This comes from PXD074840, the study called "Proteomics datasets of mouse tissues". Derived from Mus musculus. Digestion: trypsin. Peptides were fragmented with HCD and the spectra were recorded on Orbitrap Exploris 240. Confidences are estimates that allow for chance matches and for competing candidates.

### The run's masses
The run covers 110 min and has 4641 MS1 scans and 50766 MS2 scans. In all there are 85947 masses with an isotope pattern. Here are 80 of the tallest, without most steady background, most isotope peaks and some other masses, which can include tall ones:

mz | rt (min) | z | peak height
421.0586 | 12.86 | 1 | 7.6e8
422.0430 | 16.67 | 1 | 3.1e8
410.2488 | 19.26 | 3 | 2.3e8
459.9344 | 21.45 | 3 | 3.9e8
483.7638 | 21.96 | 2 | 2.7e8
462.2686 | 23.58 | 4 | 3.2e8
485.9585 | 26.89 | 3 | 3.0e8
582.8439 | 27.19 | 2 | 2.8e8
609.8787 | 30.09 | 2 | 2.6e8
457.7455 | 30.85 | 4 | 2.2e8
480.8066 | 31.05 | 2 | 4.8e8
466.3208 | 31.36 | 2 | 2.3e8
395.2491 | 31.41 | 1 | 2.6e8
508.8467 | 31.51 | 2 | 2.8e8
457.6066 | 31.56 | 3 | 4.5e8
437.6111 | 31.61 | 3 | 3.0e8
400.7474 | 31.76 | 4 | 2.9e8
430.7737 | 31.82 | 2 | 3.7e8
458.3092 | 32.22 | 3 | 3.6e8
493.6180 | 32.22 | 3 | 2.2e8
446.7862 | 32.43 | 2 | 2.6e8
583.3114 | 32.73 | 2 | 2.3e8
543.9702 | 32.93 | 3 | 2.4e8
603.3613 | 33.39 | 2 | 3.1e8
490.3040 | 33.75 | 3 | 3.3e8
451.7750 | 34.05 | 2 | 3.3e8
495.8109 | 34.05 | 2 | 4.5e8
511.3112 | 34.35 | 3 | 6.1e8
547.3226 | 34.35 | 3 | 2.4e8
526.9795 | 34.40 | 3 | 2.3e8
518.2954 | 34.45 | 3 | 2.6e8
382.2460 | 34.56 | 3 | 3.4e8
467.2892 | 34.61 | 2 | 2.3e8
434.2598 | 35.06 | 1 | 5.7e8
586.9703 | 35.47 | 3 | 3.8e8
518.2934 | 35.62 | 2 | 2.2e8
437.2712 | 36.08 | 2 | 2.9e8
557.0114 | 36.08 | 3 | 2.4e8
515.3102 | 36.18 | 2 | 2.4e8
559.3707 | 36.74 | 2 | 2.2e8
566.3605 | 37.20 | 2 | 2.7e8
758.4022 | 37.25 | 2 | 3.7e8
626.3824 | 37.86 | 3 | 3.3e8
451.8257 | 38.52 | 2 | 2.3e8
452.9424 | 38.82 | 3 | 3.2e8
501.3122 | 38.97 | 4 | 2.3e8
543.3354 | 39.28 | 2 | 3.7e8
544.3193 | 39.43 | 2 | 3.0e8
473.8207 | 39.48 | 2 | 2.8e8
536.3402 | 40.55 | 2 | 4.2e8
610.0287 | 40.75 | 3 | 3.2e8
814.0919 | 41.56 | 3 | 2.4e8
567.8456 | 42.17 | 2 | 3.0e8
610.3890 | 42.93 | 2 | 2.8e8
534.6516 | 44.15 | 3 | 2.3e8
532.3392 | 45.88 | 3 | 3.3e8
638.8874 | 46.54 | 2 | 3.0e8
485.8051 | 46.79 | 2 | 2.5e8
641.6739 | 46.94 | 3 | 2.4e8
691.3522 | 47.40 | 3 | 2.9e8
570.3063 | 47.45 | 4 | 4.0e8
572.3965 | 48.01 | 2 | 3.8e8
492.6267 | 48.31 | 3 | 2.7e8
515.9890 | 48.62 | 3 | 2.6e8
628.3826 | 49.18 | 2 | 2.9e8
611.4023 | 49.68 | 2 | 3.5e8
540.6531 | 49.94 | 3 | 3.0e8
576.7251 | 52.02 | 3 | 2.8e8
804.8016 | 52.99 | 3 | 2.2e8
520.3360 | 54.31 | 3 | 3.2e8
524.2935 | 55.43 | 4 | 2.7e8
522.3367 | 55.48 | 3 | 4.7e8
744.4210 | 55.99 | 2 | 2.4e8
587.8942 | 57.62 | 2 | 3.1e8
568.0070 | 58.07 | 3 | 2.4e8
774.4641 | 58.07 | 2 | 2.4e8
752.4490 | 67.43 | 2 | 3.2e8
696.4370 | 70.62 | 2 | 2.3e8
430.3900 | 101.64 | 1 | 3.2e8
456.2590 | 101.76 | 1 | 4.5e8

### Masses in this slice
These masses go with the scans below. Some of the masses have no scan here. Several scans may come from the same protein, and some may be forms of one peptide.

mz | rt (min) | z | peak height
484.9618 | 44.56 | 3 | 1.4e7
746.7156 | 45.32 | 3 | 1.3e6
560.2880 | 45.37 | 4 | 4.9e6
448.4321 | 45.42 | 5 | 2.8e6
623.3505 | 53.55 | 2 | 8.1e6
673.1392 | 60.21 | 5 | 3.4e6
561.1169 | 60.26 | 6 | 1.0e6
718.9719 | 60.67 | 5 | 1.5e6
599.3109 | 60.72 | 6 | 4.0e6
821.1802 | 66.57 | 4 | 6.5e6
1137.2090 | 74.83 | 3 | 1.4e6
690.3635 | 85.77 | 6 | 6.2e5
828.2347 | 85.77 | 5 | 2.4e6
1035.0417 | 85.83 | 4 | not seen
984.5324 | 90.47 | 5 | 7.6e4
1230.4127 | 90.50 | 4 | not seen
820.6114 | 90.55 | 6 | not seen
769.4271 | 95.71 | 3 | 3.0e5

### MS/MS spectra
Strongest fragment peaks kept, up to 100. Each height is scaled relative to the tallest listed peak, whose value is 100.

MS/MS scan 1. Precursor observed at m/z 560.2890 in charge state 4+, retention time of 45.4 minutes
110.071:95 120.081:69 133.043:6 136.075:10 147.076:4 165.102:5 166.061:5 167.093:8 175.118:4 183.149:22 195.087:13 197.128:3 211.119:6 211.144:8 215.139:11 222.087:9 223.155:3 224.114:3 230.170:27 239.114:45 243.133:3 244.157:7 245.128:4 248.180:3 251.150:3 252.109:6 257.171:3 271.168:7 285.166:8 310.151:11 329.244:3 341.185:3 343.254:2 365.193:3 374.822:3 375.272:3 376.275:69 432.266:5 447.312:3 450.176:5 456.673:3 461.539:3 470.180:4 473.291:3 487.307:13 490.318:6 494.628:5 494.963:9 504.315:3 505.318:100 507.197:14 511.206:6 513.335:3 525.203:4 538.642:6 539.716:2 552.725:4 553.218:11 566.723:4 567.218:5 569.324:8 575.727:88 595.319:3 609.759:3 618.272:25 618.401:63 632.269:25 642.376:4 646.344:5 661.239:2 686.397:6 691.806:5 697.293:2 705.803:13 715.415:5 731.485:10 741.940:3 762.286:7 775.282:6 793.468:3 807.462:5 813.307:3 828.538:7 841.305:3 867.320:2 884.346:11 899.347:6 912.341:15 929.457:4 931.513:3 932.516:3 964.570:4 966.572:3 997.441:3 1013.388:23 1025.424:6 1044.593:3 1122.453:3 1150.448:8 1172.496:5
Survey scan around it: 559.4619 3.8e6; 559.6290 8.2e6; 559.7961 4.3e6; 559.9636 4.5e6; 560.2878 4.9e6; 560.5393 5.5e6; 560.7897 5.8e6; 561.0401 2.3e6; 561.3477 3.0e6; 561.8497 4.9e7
Proposed peptides: {"THAC(+57.02)YEHNHIFPLLEK(+229.16)": 0.99}
From: Phenylalanine-4-hydroxylase (Pah, P16331)
Ions assigned: 376.28 y1, 505.32 y2, 618.40 y3, 731.49 y4, 828.54 y5, 239.11 b2, 310.15 b3, 470.18 b4, 762.29 b6, 899.35 b7, 450.18 b7^2, 1013.39 b8, 507.20 b8^2, 1150.45 b9, 575.73 b9^2, 632.27 b10^2, 705.80 b11^2, 487.31 y2-18, 244.16 y2-18^2, 566.72 b9-18^2, 567.22 b9-17^2, 697.29 b11-17^2, 211.12 a2, 1122.45 a9, 183.15 int PL-28, 211.14 int PL, 215.14 int LE-28, 223.16 int HI-28, 224.11 int HN-28, 243.13 int LE, 245.13 int FP, 251.15 int HI, 252.11 int HN, 365.19 int NHI, 110.07 imm(H), 120.08 imm(F), 133.04 imm(C(cam)), 136.08 imm(Y), 230.17 cleaved tag

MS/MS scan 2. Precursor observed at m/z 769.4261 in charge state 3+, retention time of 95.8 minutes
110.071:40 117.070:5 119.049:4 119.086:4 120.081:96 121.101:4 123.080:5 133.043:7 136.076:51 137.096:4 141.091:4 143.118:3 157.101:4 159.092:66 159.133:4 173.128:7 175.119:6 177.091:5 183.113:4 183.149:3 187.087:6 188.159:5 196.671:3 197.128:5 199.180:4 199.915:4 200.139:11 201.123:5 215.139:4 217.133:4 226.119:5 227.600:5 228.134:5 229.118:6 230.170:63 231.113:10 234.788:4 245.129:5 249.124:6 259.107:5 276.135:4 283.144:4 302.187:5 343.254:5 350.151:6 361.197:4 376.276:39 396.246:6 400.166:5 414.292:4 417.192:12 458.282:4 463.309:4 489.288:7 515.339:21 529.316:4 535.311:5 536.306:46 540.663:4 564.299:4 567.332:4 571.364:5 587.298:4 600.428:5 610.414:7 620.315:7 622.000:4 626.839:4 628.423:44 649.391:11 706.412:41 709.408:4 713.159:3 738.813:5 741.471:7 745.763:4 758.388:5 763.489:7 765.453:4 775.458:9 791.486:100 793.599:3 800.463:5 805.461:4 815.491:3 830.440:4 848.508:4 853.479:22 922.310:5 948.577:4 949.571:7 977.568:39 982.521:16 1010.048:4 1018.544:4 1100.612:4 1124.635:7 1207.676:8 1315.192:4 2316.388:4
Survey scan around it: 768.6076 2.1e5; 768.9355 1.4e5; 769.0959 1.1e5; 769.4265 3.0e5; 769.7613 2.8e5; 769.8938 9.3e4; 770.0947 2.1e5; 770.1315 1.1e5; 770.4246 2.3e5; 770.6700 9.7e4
Proposed peptides: {"(+229.16)-LATIYWFTVEFGLC(+57.02)K(+229.16)": 0.99}
From: Phenylalanine-4-hydroxylase (Pah, P16331)
Ions assigned: 376.28 y1, 536.31 y2, 649.39 y3, 706.41 y4, 853.48 y5, 982.52 y6, 343.25 b1, 414.29 b2, 515.34 b3, 628.42 b4, 791.49 b5, 977.57 b6, 1124.64 b7, 610.41 b4-18, 1207.68 b8-18, 600.43 a4, 763.49 a5, 949.57 a6, 173.13 int TV-28, 183.11 int TV-18, 197.13 int TI-18, 201.12 int TV, 215.14 int TI, 229.12 int VE, 231.11 int FT-18, 249.12 int FT, 350.15 int YW, 120.08 imm(F), 133.04 imm(C(cam)), 136.08 imm(Y), 159.09 imm(W), 230.17 cleaved tag

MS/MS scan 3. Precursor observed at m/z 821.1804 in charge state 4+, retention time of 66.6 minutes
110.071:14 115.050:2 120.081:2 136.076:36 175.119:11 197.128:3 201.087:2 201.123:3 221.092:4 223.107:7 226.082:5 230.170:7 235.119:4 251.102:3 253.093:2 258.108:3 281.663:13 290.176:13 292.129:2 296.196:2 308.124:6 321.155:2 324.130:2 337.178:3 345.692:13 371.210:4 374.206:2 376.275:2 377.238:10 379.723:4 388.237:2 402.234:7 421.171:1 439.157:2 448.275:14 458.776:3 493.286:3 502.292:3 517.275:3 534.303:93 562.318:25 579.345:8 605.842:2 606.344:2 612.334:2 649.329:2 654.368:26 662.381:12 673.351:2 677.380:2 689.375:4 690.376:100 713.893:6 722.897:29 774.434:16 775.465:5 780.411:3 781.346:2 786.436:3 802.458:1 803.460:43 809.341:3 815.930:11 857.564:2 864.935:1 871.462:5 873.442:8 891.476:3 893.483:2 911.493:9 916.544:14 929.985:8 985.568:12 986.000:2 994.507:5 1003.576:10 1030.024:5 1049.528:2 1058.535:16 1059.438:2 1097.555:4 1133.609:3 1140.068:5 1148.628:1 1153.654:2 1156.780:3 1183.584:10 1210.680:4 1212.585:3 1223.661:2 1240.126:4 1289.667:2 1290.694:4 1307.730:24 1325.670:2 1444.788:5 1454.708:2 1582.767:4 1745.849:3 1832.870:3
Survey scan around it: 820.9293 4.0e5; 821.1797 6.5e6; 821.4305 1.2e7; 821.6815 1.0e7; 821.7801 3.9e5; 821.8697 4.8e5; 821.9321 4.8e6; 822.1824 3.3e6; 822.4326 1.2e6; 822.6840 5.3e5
Proposed peptides: {"(+229.16)-FANQILSYGAELDADHPGFK(+229.16)DPVYR": 0.99}
From: Phenylalanine-4-hydroxylase (Pah, P16331)
Ions assigned: 175.12 y1, 534.30 y4, 649.33 y5, 1153.65 y7, 1210.68 y8, 605.84 y8^2, 1307.73 y9, 654.37 y9^2, 1444.79 y10, 722.90 y10^2, 780.41 y11^2, 815.93 y12^2, 873.44 y13^2, 929.99 y14^2, 994.51 y15^2, 1030.02 y16^2, 1058.54 y17^2, 1140.07 y18^2, 1183.58 y19^2, 1240.13 y20^2, 377.24 b1, 448.28 b2, 562.32 b3, 690.38 b4, 803.46 b5, 916.54 b6, 1003.58 b7, 1223.66 b9, 321.16 y2-17, 517.28 y4-17, 1290.69 y9-17, 713.89 y10-18^2, 864.94 y13-17^2, 986.00 y15-17^2, 1049.53 y17-18^2, 673.35 b4-17, 786.44 b5-17, 985.57 b7-18, 1148.63 b8-18, 662.38 a4, 775.47 a5, 197.13 int PV, 201.09 int AE, 201.12 int LS, 221.09 int YG, 223.11 int SY-28, 235.12 int HP, 251.10 int SY, 253.09 int DH, 258.11 int GAE, 292.13 int YGA, 308.12 int SYG, 324.13 int ADH, 421.17 int YGAE, 439.16 int DADH, 677.38 int GFK(+229.16)D, 774.43 int PGFK(+229.16)D, 110.07 imm(H), 120.08 imm(F), 136.08 imm(Y), 230.17 cleaved tag, 606.34 y8^2 13C

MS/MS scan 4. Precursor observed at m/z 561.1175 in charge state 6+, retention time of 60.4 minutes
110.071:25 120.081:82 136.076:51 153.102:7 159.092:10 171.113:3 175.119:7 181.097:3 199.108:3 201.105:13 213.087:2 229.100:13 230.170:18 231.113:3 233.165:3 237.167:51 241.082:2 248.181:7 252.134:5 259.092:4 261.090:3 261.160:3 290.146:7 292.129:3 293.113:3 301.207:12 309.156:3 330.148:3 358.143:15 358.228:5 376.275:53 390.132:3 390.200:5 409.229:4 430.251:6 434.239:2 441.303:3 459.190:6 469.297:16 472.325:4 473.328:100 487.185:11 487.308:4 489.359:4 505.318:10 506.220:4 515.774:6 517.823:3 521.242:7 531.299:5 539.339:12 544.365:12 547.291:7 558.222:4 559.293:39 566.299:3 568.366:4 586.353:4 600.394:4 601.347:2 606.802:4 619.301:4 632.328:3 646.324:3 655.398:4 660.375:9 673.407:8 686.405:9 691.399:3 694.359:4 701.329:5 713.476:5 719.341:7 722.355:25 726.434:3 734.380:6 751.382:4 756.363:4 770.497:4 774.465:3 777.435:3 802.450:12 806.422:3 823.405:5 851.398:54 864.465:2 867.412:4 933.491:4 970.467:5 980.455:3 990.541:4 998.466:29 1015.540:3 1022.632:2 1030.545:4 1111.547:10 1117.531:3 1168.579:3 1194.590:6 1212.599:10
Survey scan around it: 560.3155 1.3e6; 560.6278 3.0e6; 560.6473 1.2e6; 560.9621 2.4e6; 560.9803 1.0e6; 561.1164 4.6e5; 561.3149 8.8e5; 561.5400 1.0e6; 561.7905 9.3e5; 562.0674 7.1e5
Proposed peptides: unidentified

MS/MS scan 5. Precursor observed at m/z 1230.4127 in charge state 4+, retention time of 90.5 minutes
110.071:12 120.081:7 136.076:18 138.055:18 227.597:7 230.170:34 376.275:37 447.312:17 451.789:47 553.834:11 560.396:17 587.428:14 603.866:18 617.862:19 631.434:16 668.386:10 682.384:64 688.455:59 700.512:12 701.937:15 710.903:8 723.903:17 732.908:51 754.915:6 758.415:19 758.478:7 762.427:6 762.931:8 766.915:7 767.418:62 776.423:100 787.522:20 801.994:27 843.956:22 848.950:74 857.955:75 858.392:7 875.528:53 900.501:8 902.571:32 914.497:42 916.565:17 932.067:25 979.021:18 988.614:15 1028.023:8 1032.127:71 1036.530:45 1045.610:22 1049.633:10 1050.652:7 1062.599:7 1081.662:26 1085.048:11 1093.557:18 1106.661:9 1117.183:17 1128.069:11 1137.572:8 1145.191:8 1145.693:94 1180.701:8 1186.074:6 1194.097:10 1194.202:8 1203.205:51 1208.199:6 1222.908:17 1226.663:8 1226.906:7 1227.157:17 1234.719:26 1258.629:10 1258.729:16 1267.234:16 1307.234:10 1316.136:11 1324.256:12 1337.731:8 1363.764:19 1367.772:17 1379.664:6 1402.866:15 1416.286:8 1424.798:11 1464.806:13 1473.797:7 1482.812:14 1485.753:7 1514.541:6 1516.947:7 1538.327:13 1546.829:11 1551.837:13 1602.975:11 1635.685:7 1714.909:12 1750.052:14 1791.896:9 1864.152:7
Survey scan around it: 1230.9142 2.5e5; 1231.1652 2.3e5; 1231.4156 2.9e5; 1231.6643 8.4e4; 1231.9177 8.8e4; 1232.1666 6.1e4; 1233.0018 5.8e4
Proposed peptides: {"(+229.16)-K(+229.16)LSDFGQETSYIEDNSNQNGAVSLIFSLK(+229.16)EEVGALAK(+229.16)": 0.99}
From: Phenylalanine-4-hydroxylase (Pah, P16331)
Ions assigned: 376.28 y1, 447.31 y2, 560.40 y3, 631.43 y4, 688.46 y5, 787.52 y6, 916.57 y7, 1045.61 y8, 1402.87 y9, 701.94 y9^2, 758.48 y10^2, 1602.98 y11, 801.99 y11^2, 1750.05 y12, 875.53 y12^2, 932.07 y13^2, 988.61 y14^2, 1032.13 y15^2, 1081.66 y16^2, 1117.18 y17^2, 1145.69 y18^2, 587.43 b1, 700.51 b2, 902.57 b4, 451.79 b4^2, 1049.63 b5, 1106.66 b6, 553.83 b6^2, 1234.72 b7, 617.86 b7^2, 1363.76 b8, 682.38 b8^2, 1464.81 b9, 732.91 b9^2, 1551.84 b10, 776.42 b10^2, 1714.91 b11, 857.96 b11^2, 914.50 b12^2, 979.02 b13^2, 1036.53 b14^2, 1093.56 b15^2, 1194.10 b17^2, 1194.20 y19-17^2, 723.90 b9-18^2, 767.42 b10-18^2, 848.95 b11-18^2, 1028.02 b14-17^2, 1085.05 b15-17^2, 1128.07 b16-18^2, 120.08 imm(F), 136.08 imm(Y), 230.17 cleaved tag

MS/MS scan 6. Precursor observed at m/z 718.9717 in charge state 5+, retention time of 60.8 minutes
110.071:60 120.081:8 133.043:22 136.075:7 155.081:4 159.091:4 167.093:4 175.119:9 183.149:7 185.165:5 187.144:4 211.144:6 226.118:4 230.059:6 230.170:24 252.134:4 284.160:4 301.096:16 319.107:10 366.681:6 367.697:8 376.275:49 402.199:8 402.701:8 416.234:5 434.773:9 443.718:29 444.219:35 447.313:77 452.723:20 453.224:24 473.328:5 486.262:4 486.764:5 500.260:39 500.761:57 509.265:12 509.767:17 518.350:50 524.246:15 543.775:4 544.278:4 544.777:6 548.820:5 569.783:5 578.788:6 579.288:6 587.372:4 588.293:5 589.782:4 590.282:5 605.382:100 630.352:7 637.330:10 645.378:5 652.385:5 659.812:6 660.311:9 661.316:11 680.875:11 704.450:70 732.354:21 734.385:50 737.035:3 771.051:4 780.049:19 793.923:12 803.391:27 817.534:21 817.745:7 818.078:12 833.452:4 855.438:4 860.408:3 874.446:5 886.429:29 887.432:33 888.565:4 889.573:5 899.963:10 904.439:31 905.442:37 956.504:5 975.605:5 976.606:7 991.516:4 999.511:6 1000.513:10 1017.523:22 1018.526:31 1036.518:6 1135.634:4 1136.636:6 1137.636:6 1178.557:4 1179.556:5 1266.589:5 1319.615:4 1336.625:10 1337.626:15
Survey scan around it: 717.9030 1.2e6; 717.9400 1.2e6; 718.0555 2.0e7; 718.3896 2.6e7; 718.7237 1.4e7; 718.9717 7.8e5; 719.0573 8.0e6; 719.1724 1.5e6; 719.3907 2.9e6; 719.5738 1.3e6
Proposed peptides: {"(+229.16)-HGSK(+229.16)PMYTPEPDIC(+57.02)HELLGHVPLFSDR": 0.99}
From: Phenylalanine-4-hydroxylase (Pah, P16331)
Ions assigned: 175.12 y1, 524.25 y4, 637.33 y5, 734.39 y6, 367.70 y6^2, 833.45 y7, 434.77 b4^2, 548.82 b6^2, 630.35 b7^2, 680.88 b8^2, 793.92 b10^2, 899.96 b12^2, 956.50 b13^2, 1036.52 b14^2, 737.04 b15^3, 780.05 b16^3, 817.75 b17^3, 855.44 b18^3, 874.45 b19^3, 110.07 imm(H), 120.08 imm(F), 133.04 imm(C(cam)), 136.08 imm(Y), 230.17 cleaved tag, 818.08 b17^3 13C

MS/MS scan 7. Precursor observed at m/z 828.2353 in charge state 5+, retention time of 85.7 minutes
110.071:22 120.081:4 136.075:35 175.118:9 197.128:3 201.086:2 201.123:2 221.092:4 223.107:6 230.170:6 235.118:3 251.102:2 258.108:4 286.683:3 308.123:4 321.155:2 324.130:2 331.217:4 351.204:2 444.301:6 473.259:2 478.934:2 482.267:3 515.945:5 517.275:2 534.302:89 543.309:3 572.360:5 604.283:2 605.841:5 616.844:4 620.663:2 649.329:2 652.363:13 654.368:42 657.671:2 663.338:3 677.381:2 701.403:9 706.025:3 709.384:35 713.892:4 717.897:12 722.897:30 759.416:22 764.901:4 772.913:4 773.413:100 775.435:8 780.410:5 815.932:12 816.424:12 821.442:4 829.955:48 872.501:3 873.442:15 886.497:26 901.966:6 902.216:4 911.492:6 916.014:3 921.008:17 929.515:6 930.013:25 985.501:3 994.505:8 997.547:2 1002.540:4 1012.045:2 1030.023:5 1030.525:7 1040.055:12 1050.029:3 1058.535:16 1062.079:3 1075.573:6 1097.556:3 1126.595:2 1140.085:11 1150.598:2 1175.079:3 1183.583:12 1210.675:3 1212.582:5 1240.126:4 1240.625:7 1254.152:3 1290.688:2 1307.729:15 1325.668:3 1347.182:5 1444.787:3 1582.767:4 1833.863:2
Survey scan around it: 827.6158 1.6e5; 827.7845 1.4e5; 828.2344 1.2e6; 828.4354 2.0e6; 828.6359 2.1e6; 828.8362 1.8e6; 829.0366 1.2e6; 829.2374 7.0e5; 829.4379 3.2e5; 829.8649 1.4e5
Relative to scan 3, this peptide measures about 855.45 Da heavier. Shared peaks include scan 3's y11^2, y12^2, y13^2, y15^2, y16^2, y17^2, y19^2 and y20^2.
Proposed peptides: {"(+229.16)-TIQELDRFANQILSYGAELDADHPGFK(+229.16)DPVYR": 0.99}
From: Phenylalanine-4-hydroxylase (Pah, P16331)
Ions assigned: 175.12 y1, 534.30 y4, 649.33 y5, 1210.68 y8, 605.84 y8^2, 1307.73 y9, 654.37 y9^2, 1444.79 y10, 722.90 y10^2, 482.27 y10^3, 780.41 y11^2, 815.93 y12^2, 873.44 y13^2, 994.51 y15^2, 663.34 y15^3, 1030.02 y16^2, 1058.54 y17^2, 706.03 y17^3, 1183.58 y19^2, 1240.13 y20^2, 331.22 b1, 444.30 b2, 572.36 b3, 701.40 b4, 929.52 b6, 543.31 b7^2, 616.84 b8^2, 652.36 b9^2, 709.38 b10^2, 773.41 b11^2, 829.96 b12^2, 886.50 b13^2, 930.01 b14^2, 1040.06 b16^2, 1075.57 b17^2, 1140.09 b18^2, 1254.15 b20^2, 1347.18 b22^2, 321.16 y2-17, 517.28 y4-17, 713.89 y10-18^2, 985.50 y15-18^2, 1050.03 y17-17^2, 1175.08 y19-17^2, 764.90 b11-17^2, 821.44 b12-17^2, 921.01 b14-18^2, 1002.54 b15-18^2, 197.13 int PV, 201.09 int AE, 201.12 int LS, 221.09 int YG, 223.11 int SY-28, 235.12 int HP, 251.10 int SY, 258.11 int QE, 308.12 int SYG, 324.13 int ADH, 677.38 int GFK(+229.16)D, 110.07 imm(H), 120.08 imm(F), 136.08 imm(Y), 230.17 cleaved tag, 1030.53 y16^2 13C, 1240.63 y20^2 13C

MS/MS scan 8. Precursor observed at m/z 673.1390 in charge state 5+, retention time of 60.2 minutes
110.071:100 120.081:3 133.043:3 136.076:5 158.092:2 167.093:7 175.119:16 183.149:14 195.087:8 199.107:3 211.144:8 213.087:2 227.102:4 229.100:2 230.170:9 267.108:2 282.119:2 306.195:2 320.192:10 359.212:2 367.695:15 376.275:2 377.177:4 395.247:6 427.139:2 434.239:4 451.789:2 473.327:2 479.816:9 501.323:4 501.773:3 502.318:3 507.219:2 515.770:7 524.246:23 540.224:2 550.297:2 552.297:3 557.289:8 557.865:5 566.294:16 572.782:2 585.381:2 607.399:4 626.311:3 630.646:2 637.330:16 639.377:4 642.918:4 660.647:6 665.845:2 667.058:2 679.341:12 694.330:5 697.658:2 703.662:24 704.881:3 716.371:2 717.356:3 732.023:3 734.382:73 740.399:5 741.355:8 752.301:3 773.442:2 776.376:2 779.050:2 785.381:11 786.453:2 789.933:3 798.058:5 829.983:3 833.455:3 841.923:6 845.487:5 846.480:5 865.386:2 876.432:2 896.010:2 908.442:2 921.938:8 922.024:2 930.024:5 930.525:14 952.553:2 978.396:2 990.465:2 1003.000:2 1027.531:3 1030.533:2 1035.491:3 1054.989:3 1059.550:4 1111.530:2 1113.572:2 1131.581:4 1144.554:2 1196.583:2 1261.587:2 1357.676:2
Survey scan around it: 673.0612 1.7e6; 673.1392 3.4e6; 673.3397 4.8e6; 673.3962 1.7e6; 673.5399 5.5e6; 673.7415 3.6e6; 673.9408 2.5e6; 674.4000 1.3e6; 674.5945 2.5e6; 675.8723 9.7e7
Against scan 6, this peptide measures about 229.16 Da lighter. The peaks in common include that scan's y1, y4, y5, y6, y6^2 and y7. Shifted by that mass, divided by the ion's charge: that scan's b4^2 to 320.19, b6^2 to 434.24, b7^2 to 515.77, b8^2 to 566.29, b10^2 to 679.34.
Proposed peptides: {"HGSK(+229.16)PMYTPEPDIC(+57.02)HELLGHVPLFSDR": 0.99}
From: Phenylalanine-4-hydroxylase (Pah, P16331)
Ions assigned: 175.12 y1, 377.18 y3, 524.25 y4, 637.33 y5, 734.38 y6, 367.70 y6^2, 833.46 y7, 1027.53 y9, 1003.00 y17^2, 908.44 y23^3, 195.09 b2, 282.12 b3, 639.38 b4, 320.19 b4^2, 434.24 b6^2, 1030.53 b7, 515.77 b7^2, 1131.58 b8, 566.29 b8^2, 1357.68 b10, 679.34 b10^2, 785.38 b12^2, 841.92 b13^2, 921.94 b14^2, 990.47 b15^2, 660.65 b15^3, 1054.99 b16^2, 703.66 b16^3, 1111.53 b17^2, 741.36 b17^3, 779.05 b18^3, 1196.58 b19^2, 798.06 b19^3, 158.09 y1-17, 507.22 y4-17, 716.37 y6-18, 717.36 y6-17, 1113.57 b8-18, 557.29 b8-18^2, 776.38 b12-18^2, 167.09 a2, 183.15 int PL-28, 199.11 int TP, 211.14 int PL, 213.09 int PD, 227.10 int PE, 229.10 int PM, 267.11 int HE, 427.14 int C(+57.02)HE, 502.32 int GSK(+229.16), 540.22 int IC(+57.02)HE, 752.30 int PDIC(+57.02)HE, 110.07 imm(H), 120.08 imm(F), 133.04 imm(C(cam)), 136.08 imm(Y), 230.17 cleaved tag

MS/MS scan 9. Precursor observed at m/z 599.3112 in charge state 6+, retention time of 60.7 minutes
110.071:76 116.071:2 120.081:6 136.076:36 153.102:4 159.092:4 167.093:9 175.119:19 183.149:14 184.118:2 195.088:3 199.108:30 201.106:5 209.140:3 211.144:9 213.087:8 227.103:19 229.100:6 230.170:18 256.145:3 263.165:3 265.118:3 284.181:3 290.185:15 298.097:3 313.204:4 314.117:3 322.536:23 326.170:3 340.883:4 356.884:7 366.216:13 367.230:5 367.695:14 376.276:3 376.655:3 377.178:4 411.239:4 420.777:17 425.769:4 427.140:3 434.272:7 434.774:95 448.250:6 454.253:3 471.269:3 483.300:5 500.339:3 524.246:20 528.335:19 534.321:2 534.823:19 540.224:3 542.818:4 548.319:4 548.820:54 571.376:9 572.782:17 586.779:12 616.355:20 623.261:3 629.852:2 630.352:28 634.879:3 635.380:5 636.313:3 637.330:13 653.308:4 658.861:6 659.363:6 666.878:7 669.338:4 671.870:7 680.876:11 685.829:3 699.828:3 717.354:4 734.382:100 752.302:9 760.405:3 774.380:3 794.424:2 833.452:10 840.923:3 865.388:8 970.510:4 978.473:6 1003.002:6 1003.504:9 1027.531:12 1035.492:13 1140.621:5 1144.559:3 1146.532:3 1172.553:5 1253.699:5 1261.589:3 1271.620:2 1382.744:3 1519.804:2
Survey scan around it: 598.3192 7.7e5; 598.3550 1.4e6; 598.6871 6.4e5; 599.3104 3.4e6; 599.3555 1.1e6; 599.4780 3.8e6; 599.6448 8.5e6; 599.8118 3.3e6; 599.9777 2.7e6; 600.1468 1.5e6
The same neutral mass as scan 6, at another charge and at about the same time. Recurring here: that scan's b7^2, b8^2, y1, y4, y5, y6, y6^2 and y7.
Proposed peptides: {"(+229.16)-HGSK(+229.16)PMYTPEPDIC(+57.02)HELLGHVPLFSDR": 0.99}
From: Phenylalanine-4-hydroxylase (Pah, P16331)
Ions assigned: 175.12 y1, 377.18 y3, 524.25 y4, 637.33 y5, 734.38 y6, 367.70 y6^2, 833.45 y7, 970.51 y8, 1027.53 y9, 1140.62 y10, 1253.70 y11, 1382.74 y12, 1519.80 y13, 760.41 y13^2, 1003.00 y17^2, 367.23 b1, 184.12 b1^2, 256.15 b3^2, 434.77 b4^2, 290.19 b4^3, 483.30 b5^2, 322.54 b5^3, 548.82 b6^2, 366.22 b6^3, 630.35 b7^2, 680.88 b8^2, 454.25 b8^3, 717.35 y6-17, 425.77 b4-18^2, 671.87 b8-18^2, 167.09 int GH-28, 183.15 int PL-28, 195.09 int GH, 199.11 int TP, 201.11 int PM-28, 211.14 int PL, 213.09 int PD, 227.10 int PE, 229.10 int PM, 265.12 int YT, 298.10 int C(+57.02)H, 326.17 int PDI, 427.14 int C(+57.02)HE, 540.22 int IC(+57.02)HE, 623.26 int PDIC(+57.02)H, 752.30 int PDIC(+57.02)HE, 110.07 imm(H), 120.08 imm(F), 136.08 imm(Y), 230.17 cleaved tag, 1003.50 y17^2 13C

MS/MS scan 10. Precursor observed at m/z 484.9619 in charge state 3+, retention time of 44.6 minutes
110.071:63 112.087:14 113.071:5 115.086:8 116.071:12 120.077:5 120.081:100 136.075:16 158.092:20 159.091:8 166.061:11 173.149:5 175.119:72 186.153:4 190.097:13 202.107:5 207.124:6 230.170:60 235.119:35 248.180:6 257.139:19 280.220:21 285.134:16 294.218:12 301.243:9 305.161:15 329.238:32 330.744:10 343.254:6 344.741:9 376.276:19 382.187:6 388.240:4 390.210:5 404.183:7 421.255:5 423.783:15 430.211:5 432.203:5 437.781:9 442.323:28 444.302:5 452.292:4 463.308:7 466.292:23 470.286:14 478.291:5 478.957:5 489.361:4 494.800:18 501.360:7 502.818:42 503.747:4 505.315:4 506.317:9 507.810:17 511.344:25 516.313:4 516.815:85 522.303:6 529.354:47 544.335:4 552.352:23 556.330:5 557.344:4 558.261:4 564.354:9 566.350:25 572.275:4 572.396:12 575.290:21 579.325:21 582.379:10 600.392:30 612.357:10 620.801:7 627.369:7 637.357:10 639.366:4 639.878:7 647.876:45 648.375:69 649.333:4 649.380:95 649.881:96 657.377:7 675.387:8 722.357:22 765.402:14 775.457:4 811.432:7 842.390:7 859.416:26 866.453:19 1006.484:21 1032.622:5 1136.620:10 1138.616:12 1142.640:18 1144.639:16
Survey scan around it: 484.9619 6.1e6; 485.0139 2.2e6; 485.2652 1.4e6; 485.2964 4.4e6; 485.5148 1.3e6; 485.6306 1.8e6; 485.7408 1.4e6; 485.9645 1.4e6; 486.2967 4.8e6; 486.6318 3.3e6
Proposed peptides: {"(+229.16)-K(+229.16)TWGTVFR": 0.99}
From: Phenylalanine-4-hydroxylase (Pah, P16331)
Ions assigned: 175.12 y1, 421.26 y3, 522.30 y4, 579.33 y5, 765.40 y6, 866.45 y7, 294.22 b1^2, 344.74 b2^2, 437.78 b3^2, 466.29 b4^2, 1032.62 b5, 516.82 b5^2, 566.35 b6^2, 639.88 b7^2, 158.09 y1-17, 305.16 y2-17, 507.81 b5-18^2, 557.34 b6-18^2, 478.96 precursor-18^3, 112.09 imm(R-17), 120.08 imm(F), 159.09 imm(W), 230.17 cleaved tag
Likely co-fragmented peptide: (+229.16)-VLSAPPHFHFGQTNR (4+, m/z 485.01): 390.21 y3, 442.32 b2, 529.35 b3, 575.29 y5, 600.39 b4, 722.36 y6, 859.42 y7, 1006.48 y8

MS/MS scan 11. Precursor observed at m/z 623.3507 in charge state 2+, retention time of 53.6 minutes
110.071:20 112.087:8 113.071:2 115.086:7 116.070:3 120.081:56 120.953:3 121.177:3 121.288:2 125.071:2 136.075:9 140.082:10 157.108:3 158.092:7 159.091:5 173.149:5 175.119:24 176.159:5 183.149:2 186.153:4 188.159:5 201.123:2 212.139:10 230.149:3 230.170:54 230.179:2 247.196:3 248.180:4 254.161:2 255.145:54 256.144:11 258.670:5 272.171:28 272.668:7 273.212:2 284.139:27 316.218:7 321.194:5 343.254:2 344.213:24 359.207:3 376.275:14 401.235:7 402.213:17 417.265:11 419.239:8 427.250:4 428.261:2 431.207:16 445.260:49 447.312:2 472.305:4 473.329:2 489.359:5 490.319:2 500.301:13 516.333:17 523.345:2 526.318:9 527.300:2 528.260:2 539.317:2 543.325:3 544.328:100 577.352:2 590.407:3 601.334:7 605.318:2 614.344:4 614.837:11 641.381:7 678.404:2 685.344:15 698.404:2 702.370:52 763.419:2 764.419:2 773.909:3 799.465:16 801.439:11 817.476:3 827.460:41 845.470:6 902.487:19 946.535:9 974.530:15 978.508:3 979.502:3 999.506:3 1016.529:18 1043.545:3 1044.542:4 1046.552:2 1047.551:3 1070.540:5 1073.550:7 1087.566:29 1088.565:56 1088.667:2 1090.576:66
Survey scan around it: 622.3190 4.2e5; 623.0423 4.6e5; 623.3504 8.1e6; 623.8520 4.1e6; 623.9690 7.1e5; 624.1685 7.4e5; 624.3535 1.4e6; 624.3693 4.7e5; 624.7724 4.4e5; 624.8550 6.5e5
Proposed peptides: {"(+229.16)-NTVPWFPR": 0.99}
From: Phenylalanine-4-hydroxylase (Pah, P16331)
Ions assigned: 175.12 y1, 272.17 y2, 419.24 y3, 605.32 y4, 702.37 y5, 801.44 y6, 902.49 y7, 344.21 b1, 445.26 b2, 544.33 b3, 641.38 b4, 827.46 b5, 974.53 b6, 157.11 y1-18, 158.09 y1-17, 254.16 y2-18, 255.15 y2-17, 402.21 y3-17, 685.34 y5-17, 427.25 b2-18, 526.32 b3-18, 527.30 b3-17, 316.22 a1, 417.27 a2, 516.33 a3, 799.47 a5, 946.54 a6, 614.34 precursor-18^2, 614.84 precursor-17^2, 201.12 int TV, 256.14 int PW-28, 284.14 int PW, 431.21 int PWF, 528.26 int PWFP, 112.09 imm(R-17), 120.08 imm(F), 159.09 imm(W), 230.17 cleaved tag

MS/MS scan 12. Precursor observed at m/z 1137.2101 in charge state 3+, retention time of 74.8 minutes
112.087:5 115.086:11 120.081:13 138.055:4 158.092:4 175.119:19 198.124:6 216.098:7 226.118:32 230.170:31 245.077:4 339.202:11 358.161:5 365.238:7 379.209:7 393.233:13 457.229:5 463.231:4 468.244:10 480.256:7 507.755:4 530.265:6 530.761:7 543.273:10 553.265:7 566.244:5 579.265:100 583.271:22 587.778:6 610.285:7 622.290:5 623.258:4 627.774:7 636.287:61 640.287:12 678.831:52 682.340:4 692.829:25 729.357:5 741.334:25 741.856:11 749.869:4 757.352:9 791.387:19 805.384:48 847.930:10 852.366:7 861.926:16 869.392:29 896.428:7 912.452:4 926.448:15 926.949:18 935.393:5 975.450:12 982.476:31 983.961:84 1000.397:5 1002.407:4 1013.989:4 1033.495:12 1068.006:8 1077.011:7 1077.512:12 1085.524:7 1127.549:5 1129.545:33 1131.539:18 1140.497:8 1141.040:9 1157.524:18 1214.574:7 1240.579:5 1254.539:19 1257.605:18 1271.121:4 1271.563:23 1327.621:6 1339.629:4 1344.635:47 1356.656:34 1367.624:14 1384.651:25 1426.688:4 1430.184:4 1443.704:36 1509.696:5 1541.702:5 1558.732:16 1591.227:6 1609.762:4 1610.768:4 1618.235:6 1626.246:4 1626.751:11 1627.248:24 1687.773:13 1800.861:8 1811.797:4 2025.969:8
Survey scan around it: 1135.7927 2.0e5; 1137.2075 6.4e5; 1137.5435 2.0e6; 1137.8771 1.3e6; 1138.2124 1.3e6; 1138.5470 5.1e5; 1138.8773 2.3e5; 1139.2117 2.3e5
Proposed peptides: {"(+229.16)-YC(+57.02)GFREDNIPQLEDVSQFLQTC(+57.02)TGFR": 0.99}
From: Phenylalanine-4-hydroxylase (Pah, P16331)
Ions assigned: 175.12 y1, 379.21 y3, 480.26 y4, 640.29 y5, 741.33 y6, 869.39 y7, 982.48 y8, 1129.55 y9, 1257.61 y10, 1344.64 y11, 1443.70 y12, 1558.73 y13, 1687.77 y14, 1800.86 y15, 2025.97 y17, 393.23 b1, 553.27 b2, 610.29 b3, 757.35 b4, 457.23 b5^2, 1157.52 b7, 579.27 b7^2, 1271.56 b8, 636.29 b8^2, 1384.65 b9, 692.83 b9^2, 1609.76 b11, 805.38 b11^2, 861.93 b12^2, 926.45 b13^2, 983.96 b14^2, 1033.50 b15^2, 1077.01 b16^2, 1141.04 b17^2, 1214.57 b18^2, 1271.12 b19^2, 158.09 y1-17, 463.23 y4-17, 623.26 y5-17, 852.37 y7-17, 1240.58 y10-17, 1327.62 y11-17, 1426.69 y12-17, 1541.70 y13-17, 896.43 b5-17, 1140.50 b7-17, 1254.54 b8-17, 627.77 b8-17^2, 1367.62 b9-17, 975.45 b14-17^2, 1068.01 b16-18^2, 365.24 a1, 729.36 a4, 1356.66 a9, 1131.54 precursor-17^3, 198.12 int PQ-28, 216.10 int SQ, 226.12 int PQ, 245.08 int ED, 339.20 int IPQ, 358.16 int LED, 468.24 int PQLE, 583.27 int PQLED, 682.34 int PQLEDV, 112.09 imm(R-17), 120.08 imm(F), 230.17 cleaved tag, 926.95 b13^2 13C, 1077.51 b16^2 13C, 1610.77 b11 13C

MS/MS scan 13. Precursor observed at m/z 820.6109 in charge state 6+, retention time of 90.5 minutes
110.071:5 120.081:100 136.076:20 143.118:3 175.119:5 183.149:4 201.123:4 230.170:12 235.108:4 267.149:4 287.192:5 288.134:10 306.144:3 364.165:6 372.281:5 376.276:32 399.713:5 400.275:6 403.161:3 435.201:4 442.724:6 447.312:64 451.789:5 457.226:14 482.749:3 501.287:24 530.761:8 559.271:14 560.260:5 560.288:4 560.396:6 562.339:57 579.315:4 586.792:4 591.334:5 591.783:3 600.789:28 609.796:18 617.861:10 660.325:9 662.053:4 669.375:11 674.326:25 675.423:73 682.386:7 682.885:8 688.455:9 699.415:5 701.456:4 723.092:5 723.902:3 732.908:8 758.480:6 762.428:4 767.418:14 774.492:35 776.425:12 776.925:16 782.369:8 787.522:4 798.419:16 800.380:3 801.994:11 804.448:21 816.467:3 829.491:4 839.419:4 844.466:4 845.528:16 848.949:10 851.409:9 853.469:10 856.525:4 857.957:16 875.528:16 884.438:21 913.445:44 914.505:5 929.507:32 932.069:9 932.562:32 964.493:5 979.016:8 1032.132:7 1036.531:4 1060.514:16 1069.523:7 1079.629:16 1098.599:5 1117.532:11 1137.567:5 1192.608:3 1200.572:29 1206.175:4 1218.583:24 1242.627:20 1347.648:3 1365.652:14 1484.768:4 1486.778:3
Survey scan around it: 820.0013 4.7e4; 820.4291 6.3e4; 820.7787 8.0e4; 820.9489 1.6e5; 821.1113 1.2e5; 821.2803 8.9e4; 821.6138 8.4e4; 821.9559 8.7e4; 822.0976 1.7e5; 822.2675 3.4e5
The same neutral mass as scan 5, in a different charge state and at about the same time. Shared peaks include scan 5's y3, y5, y6, y10^2, y11^2, y12^2, y13^2 and y15^2.
Proposed peptides: {"(+229.16)-K(+229.16)LSDFGQETSYIEDNSNQNGAVSLIFSLK(+229.16)EEVGALAK(+229.16)": 0.99}
From: Phenylalanine-4-hydroxylase (Pah, P16331)
Ions assigned: 376.28 y1, 447.31 y2, 560.40 y3, 688.46 y5, 787.52 y6, 758.48 y10^2, 801.99 y11^2, 875.53 y12^2, 932.07 y13^2, 1032.13 y15^2, 451.79 b4^2, 617.86 b7^2, 682.39 b8^2, 732.91 b9^2, 776.43 b10^2, 857.96 b11^2, 914.51 b12^2, 979.02 b13^2, 1036.53 b14^2, 723.90 b9-18^2, 767.42 b10-18^2, 848.95 b11-18^2, 120.08 imm(F), 136.08 imm(Y), 230.17 cleaved tag, 682.89 b8^2 13C, 776.93 b10^2 13C

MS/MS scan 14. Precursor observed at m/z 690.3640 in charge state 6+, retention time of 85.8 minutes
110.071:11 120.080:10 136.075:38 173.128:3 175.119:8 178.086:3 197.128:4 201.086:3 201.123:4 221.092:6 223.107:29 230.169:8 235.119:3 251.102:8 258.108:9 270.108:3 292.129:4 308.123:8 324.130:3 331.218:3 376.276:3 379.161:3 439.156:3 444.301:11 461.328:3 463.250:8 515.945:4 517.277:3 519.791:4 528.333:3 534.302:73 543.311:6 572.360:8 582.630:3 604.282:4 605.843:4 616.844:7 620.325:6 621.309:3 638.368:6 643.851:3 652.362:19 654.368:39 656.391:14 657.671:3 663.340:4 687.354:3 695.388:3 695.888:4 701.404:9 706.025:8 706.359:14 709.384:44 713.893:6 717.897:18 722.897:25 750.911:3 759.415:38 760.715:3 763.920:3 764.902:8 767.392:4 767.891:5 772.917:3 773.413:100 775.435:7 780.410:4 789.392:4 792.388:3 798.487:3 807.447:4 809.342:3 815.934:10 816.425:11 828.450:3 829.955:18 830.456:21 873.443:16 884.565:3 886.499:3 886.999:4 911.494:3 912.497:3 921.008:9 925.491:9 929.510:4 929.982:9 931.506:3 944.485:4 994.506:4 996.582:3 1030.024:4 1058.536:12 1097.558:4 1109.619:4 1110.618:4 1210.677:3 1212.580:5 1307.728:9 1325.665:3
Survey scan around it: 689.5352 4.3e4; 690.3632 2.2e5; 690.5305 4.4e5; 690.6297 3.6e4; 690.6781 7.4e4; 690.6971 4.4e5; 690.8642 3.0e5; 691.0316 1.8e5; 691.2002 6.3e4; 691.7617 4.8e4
Same neutral mass as scan 7, at another charge and at about the same time. Shared peaks include that scan's y11^2, y12^2, y13^2, y15^2, y15^3, y16^2, y17^2 and y17^3.
Proposed peptides: {"(+229.16)-TIQELDRFANQILSYGAELDADHPGFK(+229.16)DPVYR": 0.99}
From: Phenylalanine-4-hydroxylase (Pah, P16331)
Ions assigned: 175.12 y1, 534.30 y4, 1210.68 y8, 605.84 y8^2, 1307.73 y9, 654.37 y9^2, 722.90 y10^2, 780.41 y11^2, 815.93 y12^2, 873.44 y13^2, 582.63 y13^3, 929.98 y14^2, 620.33 y14^3, 994.51 y15^2, 663.34 y15^3, 1030.02 y16^2, 1058.54 y17^2, 706.03 y17^3, 789.39 y19^3, 331.22 b1, 444.30 b2, 572.36 b3, 701.40 b4, 929.51 b6, 543.31 b7^2, 616.84 b8^2, 652.36 b9^2, 709.38 b10^2, 773.41 b11^2, 829.96 b12^2, 886.50 b13^2, 517.28 y4-17, 713.89 y10-18^2, 911.49 b6-18, 643.85 b9-17^2, 764.90 b11-17^2, 921.01 b14-18^2, 687.35 precursor-18^6, 173.13 int LS-28, 197.13 int PV, 201.09 int AE, 201.12 int LS, 221.09 int YG, 223.11 int SY-28, 235.12 int HP, 251.10 int SY, 258.11 int QE, 292.13 int YGA, 308.12 int SYG, 324.13 int ADH, 379.16 int SYGA, 439.16 int DADH, 110.07 imm(H), 120.08 imm(F), 136.08 imm(Y), 230.17 cleaved tag, 706.36 y17^3 13C, 830.46 b12^2 13C, 887.00 b13^2 13C, 912.50 b6-18 13C

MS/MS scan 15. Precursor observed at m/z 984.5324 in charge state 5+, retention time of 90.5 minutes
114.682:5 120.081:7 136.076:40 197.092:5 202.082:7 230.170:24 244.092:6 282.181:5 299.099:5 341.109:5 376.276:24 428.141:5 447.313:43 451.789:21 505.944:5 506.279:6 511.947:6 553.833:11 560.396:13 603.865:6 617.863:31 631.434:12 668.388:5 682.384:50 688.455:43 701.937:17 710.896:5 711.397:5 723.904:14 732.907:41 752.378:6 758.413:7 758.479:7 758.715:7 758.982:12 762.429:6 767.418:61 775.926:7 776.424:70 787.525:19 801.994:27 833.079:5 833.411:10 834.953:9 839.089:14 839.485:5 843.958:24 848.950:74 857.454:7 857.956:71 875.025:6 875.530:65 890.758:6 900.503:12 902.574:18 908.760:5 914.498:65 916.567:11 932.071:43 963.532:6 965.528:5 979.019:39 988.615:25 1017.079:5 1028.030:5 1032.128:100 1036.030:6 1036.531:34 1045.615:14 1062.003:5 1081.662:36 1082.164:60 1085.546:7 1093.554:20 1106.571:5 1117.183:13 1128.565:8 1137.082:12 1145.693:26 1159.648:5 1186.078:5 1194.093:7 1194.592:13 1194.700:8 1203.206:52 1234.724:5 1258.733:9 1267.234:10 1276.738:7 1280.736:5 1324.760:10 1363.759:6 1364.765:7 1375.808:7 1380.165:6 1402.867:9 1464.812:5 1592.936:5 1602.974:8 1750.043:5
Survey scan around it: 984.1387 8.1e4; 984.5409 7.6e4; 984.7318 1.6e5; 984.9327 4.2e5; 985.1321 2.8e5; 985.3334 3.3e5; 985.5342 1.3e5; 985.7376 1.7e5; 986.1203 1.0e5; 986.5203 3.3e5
The same neutral mass as scan 13, at another charge and at about the same time. Recurring here: scan 13's y3, y5, y6, y10^2, y11^2, y12^2, y13^2 and y15^2.
Proposed peptides: {"(+229.16)-K(+229.16)LSDFGQETSYIEDNSNQNGAVSLIFSLK(+229.16)EEVGALAK(+229.16)": 0.99}
From: Phenylalanine-4-hydroxylase (Pah, P16331)
Ions assigned: 376.28 y1, 447.31 y2, 560.40 y3, 631.43 y4, 688.46 y5, 787.53 y6, 916.57 y7, 1045.62 y8, 1402.87 y9, 701.94 y9^2, 758.48 y10^2, 1602.97 y11, 801.99 y11^2, 1750.04 y12, 875.53 y12^2, 932.07 y13^2, 988.62 y14^2, 1032.13 y15^2, 1081.66 y16^2, 1117.18 y17^2, 1145.69 y18^2, 902.57 b4, 451.79 b4^2, 553.83 b6^2, 1234.72 b7, 617.86 b7^2, 1363.76 b8, 682.38 b8^2, 1464.81 b9, 732.91 b9^2, 776.42 b10^2, 857.96 b11^2, 914.50 b12^2, 979.02 b13^2, 1036.53 b14^2, 1093.55 b15^2, 1194.09 b17^2, 723.90 b9-18^2, 767.42 b10-18^2, 848.95 b11-18^2, 1128.57 b16-17^2, 202.08 int NS, 120.08 imm(F), 136.08 imm(Y), 230.17 cleaved tag, 758.98 y10^2 13C, 1082.16 y16^2 13C, 1194.59 b17^2 13C, 1364.77 b8 13C

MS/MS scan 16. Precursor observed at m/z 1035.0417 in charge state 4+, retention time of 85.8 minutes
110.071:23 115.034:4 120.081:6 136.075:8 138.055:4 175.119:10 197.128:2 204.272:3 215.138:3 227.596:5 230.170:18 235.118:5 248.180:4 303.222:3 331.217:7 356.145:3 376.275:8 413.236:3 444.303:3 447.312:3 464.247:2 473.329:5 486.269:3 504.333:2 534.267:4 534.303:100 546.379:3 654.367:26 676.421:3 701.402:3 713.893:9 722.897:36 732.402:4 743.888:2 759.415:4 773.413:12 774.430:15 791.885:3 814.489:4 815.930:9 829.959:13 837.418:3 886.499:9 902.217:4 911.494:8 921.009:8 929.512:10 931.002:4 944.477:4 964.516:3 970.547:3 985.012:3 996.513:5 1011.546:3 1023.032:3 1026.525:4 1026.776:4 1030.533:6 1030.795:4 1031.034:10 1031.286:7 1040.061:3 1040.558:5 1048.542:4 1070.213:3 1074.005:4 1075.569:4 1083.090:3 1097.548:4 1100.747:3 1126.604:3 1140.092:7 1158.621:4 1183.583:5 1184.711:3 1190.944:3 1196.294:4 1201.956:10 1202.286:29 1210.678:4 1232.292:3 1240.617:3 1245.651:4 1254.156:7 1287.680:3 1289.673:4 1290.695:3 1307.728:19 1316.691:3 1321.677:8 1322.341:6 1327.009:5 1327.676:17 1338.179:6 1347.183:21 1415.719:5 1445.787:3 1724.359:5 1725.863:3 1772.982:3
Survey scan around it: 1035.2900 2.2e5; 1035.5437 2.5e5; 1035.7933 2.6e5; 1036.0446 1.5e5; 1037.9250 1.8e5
The same neutral mass as scan 7, in a different charge state and at about the same time. Shared peaks include that scan's y1, y4, y8, y9, y9^2, y10^2, y12^2 and y19^2.
Proposed peptides: {"(+229.16)-TIQELDRFANQILSYGAELDADHPGFK(+229.16)DPVYR": 0.99}
From: Phenylalanine-4-hydroxylase (Pah, P16331)
Ions assigned: 175.12 y1, 534.30 y4, 1210.68 y8, 1307.73 y9, 654.37 y9^2, 722.90 y10^2, 815.93 y12^2, 1183.58 y19^2, 1070.21 y26^3, 331.22 b1, 444.30 b2, 701.40 b4, 814.49 b5, 929.51 b6, 773.41 b11^2, 829.96 b12^2, 886.50 b13^2, 1011.55 b15^2, 1040.06 b16^2, 1075.57 b17^2, 1140.09 b18^2, 1254.16 b20^2, 1289.67 b21^2, 1347.18 b22^2, 1415.72 b23^2, 1201.96 b28^3, 1321.68 b31^3, 1290.70 y9-17, 713.89 y10-18^2, 911.49 b6-18, 921.01 b14-18^2, 1338.18 b22-18^2, 303.22 a1, 1030.53 precursor-18^4, 197.13 int PV, 235.12 int HP, 774.43 int PGFK(+229.16)D, 110.07 imm(H), 120.08 imm(F), 136.08 imm(Y), 230.17 cleaved tag, 1040.56 b16^2 13C, 1202.29 b28^3 13C

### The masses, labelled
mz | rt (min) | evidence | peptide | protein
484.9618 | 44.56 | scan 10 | (+229.16)-K(+229.16)TWGTVFR | Pah
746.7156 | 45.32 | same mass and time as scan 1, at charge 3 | THAC(+57.02)YEHNHIFPLLEK(+229.16) | Pah
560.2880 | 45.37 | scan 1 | THAC(+57.02)YEHNHIFPLLEK(+229.16) | Pah
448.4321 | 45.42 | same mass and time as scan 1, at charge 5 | THAC(+57.02)YEHNHIFPLLEK(+229.16) | Pah
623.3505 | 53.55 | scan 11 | (+229.16)-NTVPWFPR | Pah
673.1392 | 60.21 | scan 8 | HGSK(+229.16)PMYTPEPDIC(+57.02)HELLGHVPLFSDR | Pah
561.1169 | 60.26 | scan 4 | unassigned | -
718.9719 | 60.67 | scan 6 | (+229.16)-HGSK(+229.16)PMYTPEPDIC(+57.02)HELLGHVPLFSDR | Pah
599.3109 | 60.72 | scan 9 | (+229.16)-HGSK(+229.16)PMYTPEPDIC(+57.02)HELLGHVPLFSDR | Pah
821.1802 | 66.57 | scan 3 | (+229.16)-FANQILSYGAELDADHPGFK(+229.16)DPVYR | Pah
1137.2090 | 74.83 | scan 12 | (+229.16)-YC(+57.02)GFREDNIPQLEDVSQFLQTC(+57.02)TGFR | Pah
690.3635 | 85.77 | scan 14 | (+229.16)-TIQELDRFANQILSYGAELDADHPGFK(+229.16)DPVYR | Pah
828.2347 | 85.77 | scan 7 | (+229.16)-TIQELDRFANQILSYGAELDADHPGFK(+229.16)DPVYR | Pah
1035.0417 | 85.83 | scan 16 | (+229.16)-TIQELDRFANQILSYGAELDADHPGFK(+229.16)DPVYR | Pah
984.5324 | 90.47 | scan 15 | (+229.16)-K(+229.16)LSDFGQETSYIEDNSNQNGAVSLIFSLK(+229.16)EEVGALAK(+229.16) | Pah
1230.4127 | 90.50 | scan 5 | (+229.16)-K(+229.16)LSDFGQETSYIEDNSNQNGAVSLIFSLK(+229.16)EEVGALAK(+229.16) | Pah
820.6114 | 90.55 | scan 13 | (+229.16)-K(+229.16)LSDFGQETSYIEDNSNQNGAVSLIFSLK(+229.16)EEVGALAK(+229.16) | Pah
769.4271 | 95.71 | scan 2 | (+229.16)-LATIYWFTVEFGLC(+57.02)K(+229.16) | Pah

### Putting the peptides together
- Scans 1, 2, 3, 5, 6, 7, 8, 9, 10, 11, 12, 13, 14, 15 and 16: 9 peptides of Phenylalanine-4-hydroxylase (Pah, P16331). These scans cover residues 14-50, 116-155, 185-192, 200-241, 271-297 and 321-335 of its 453 residues.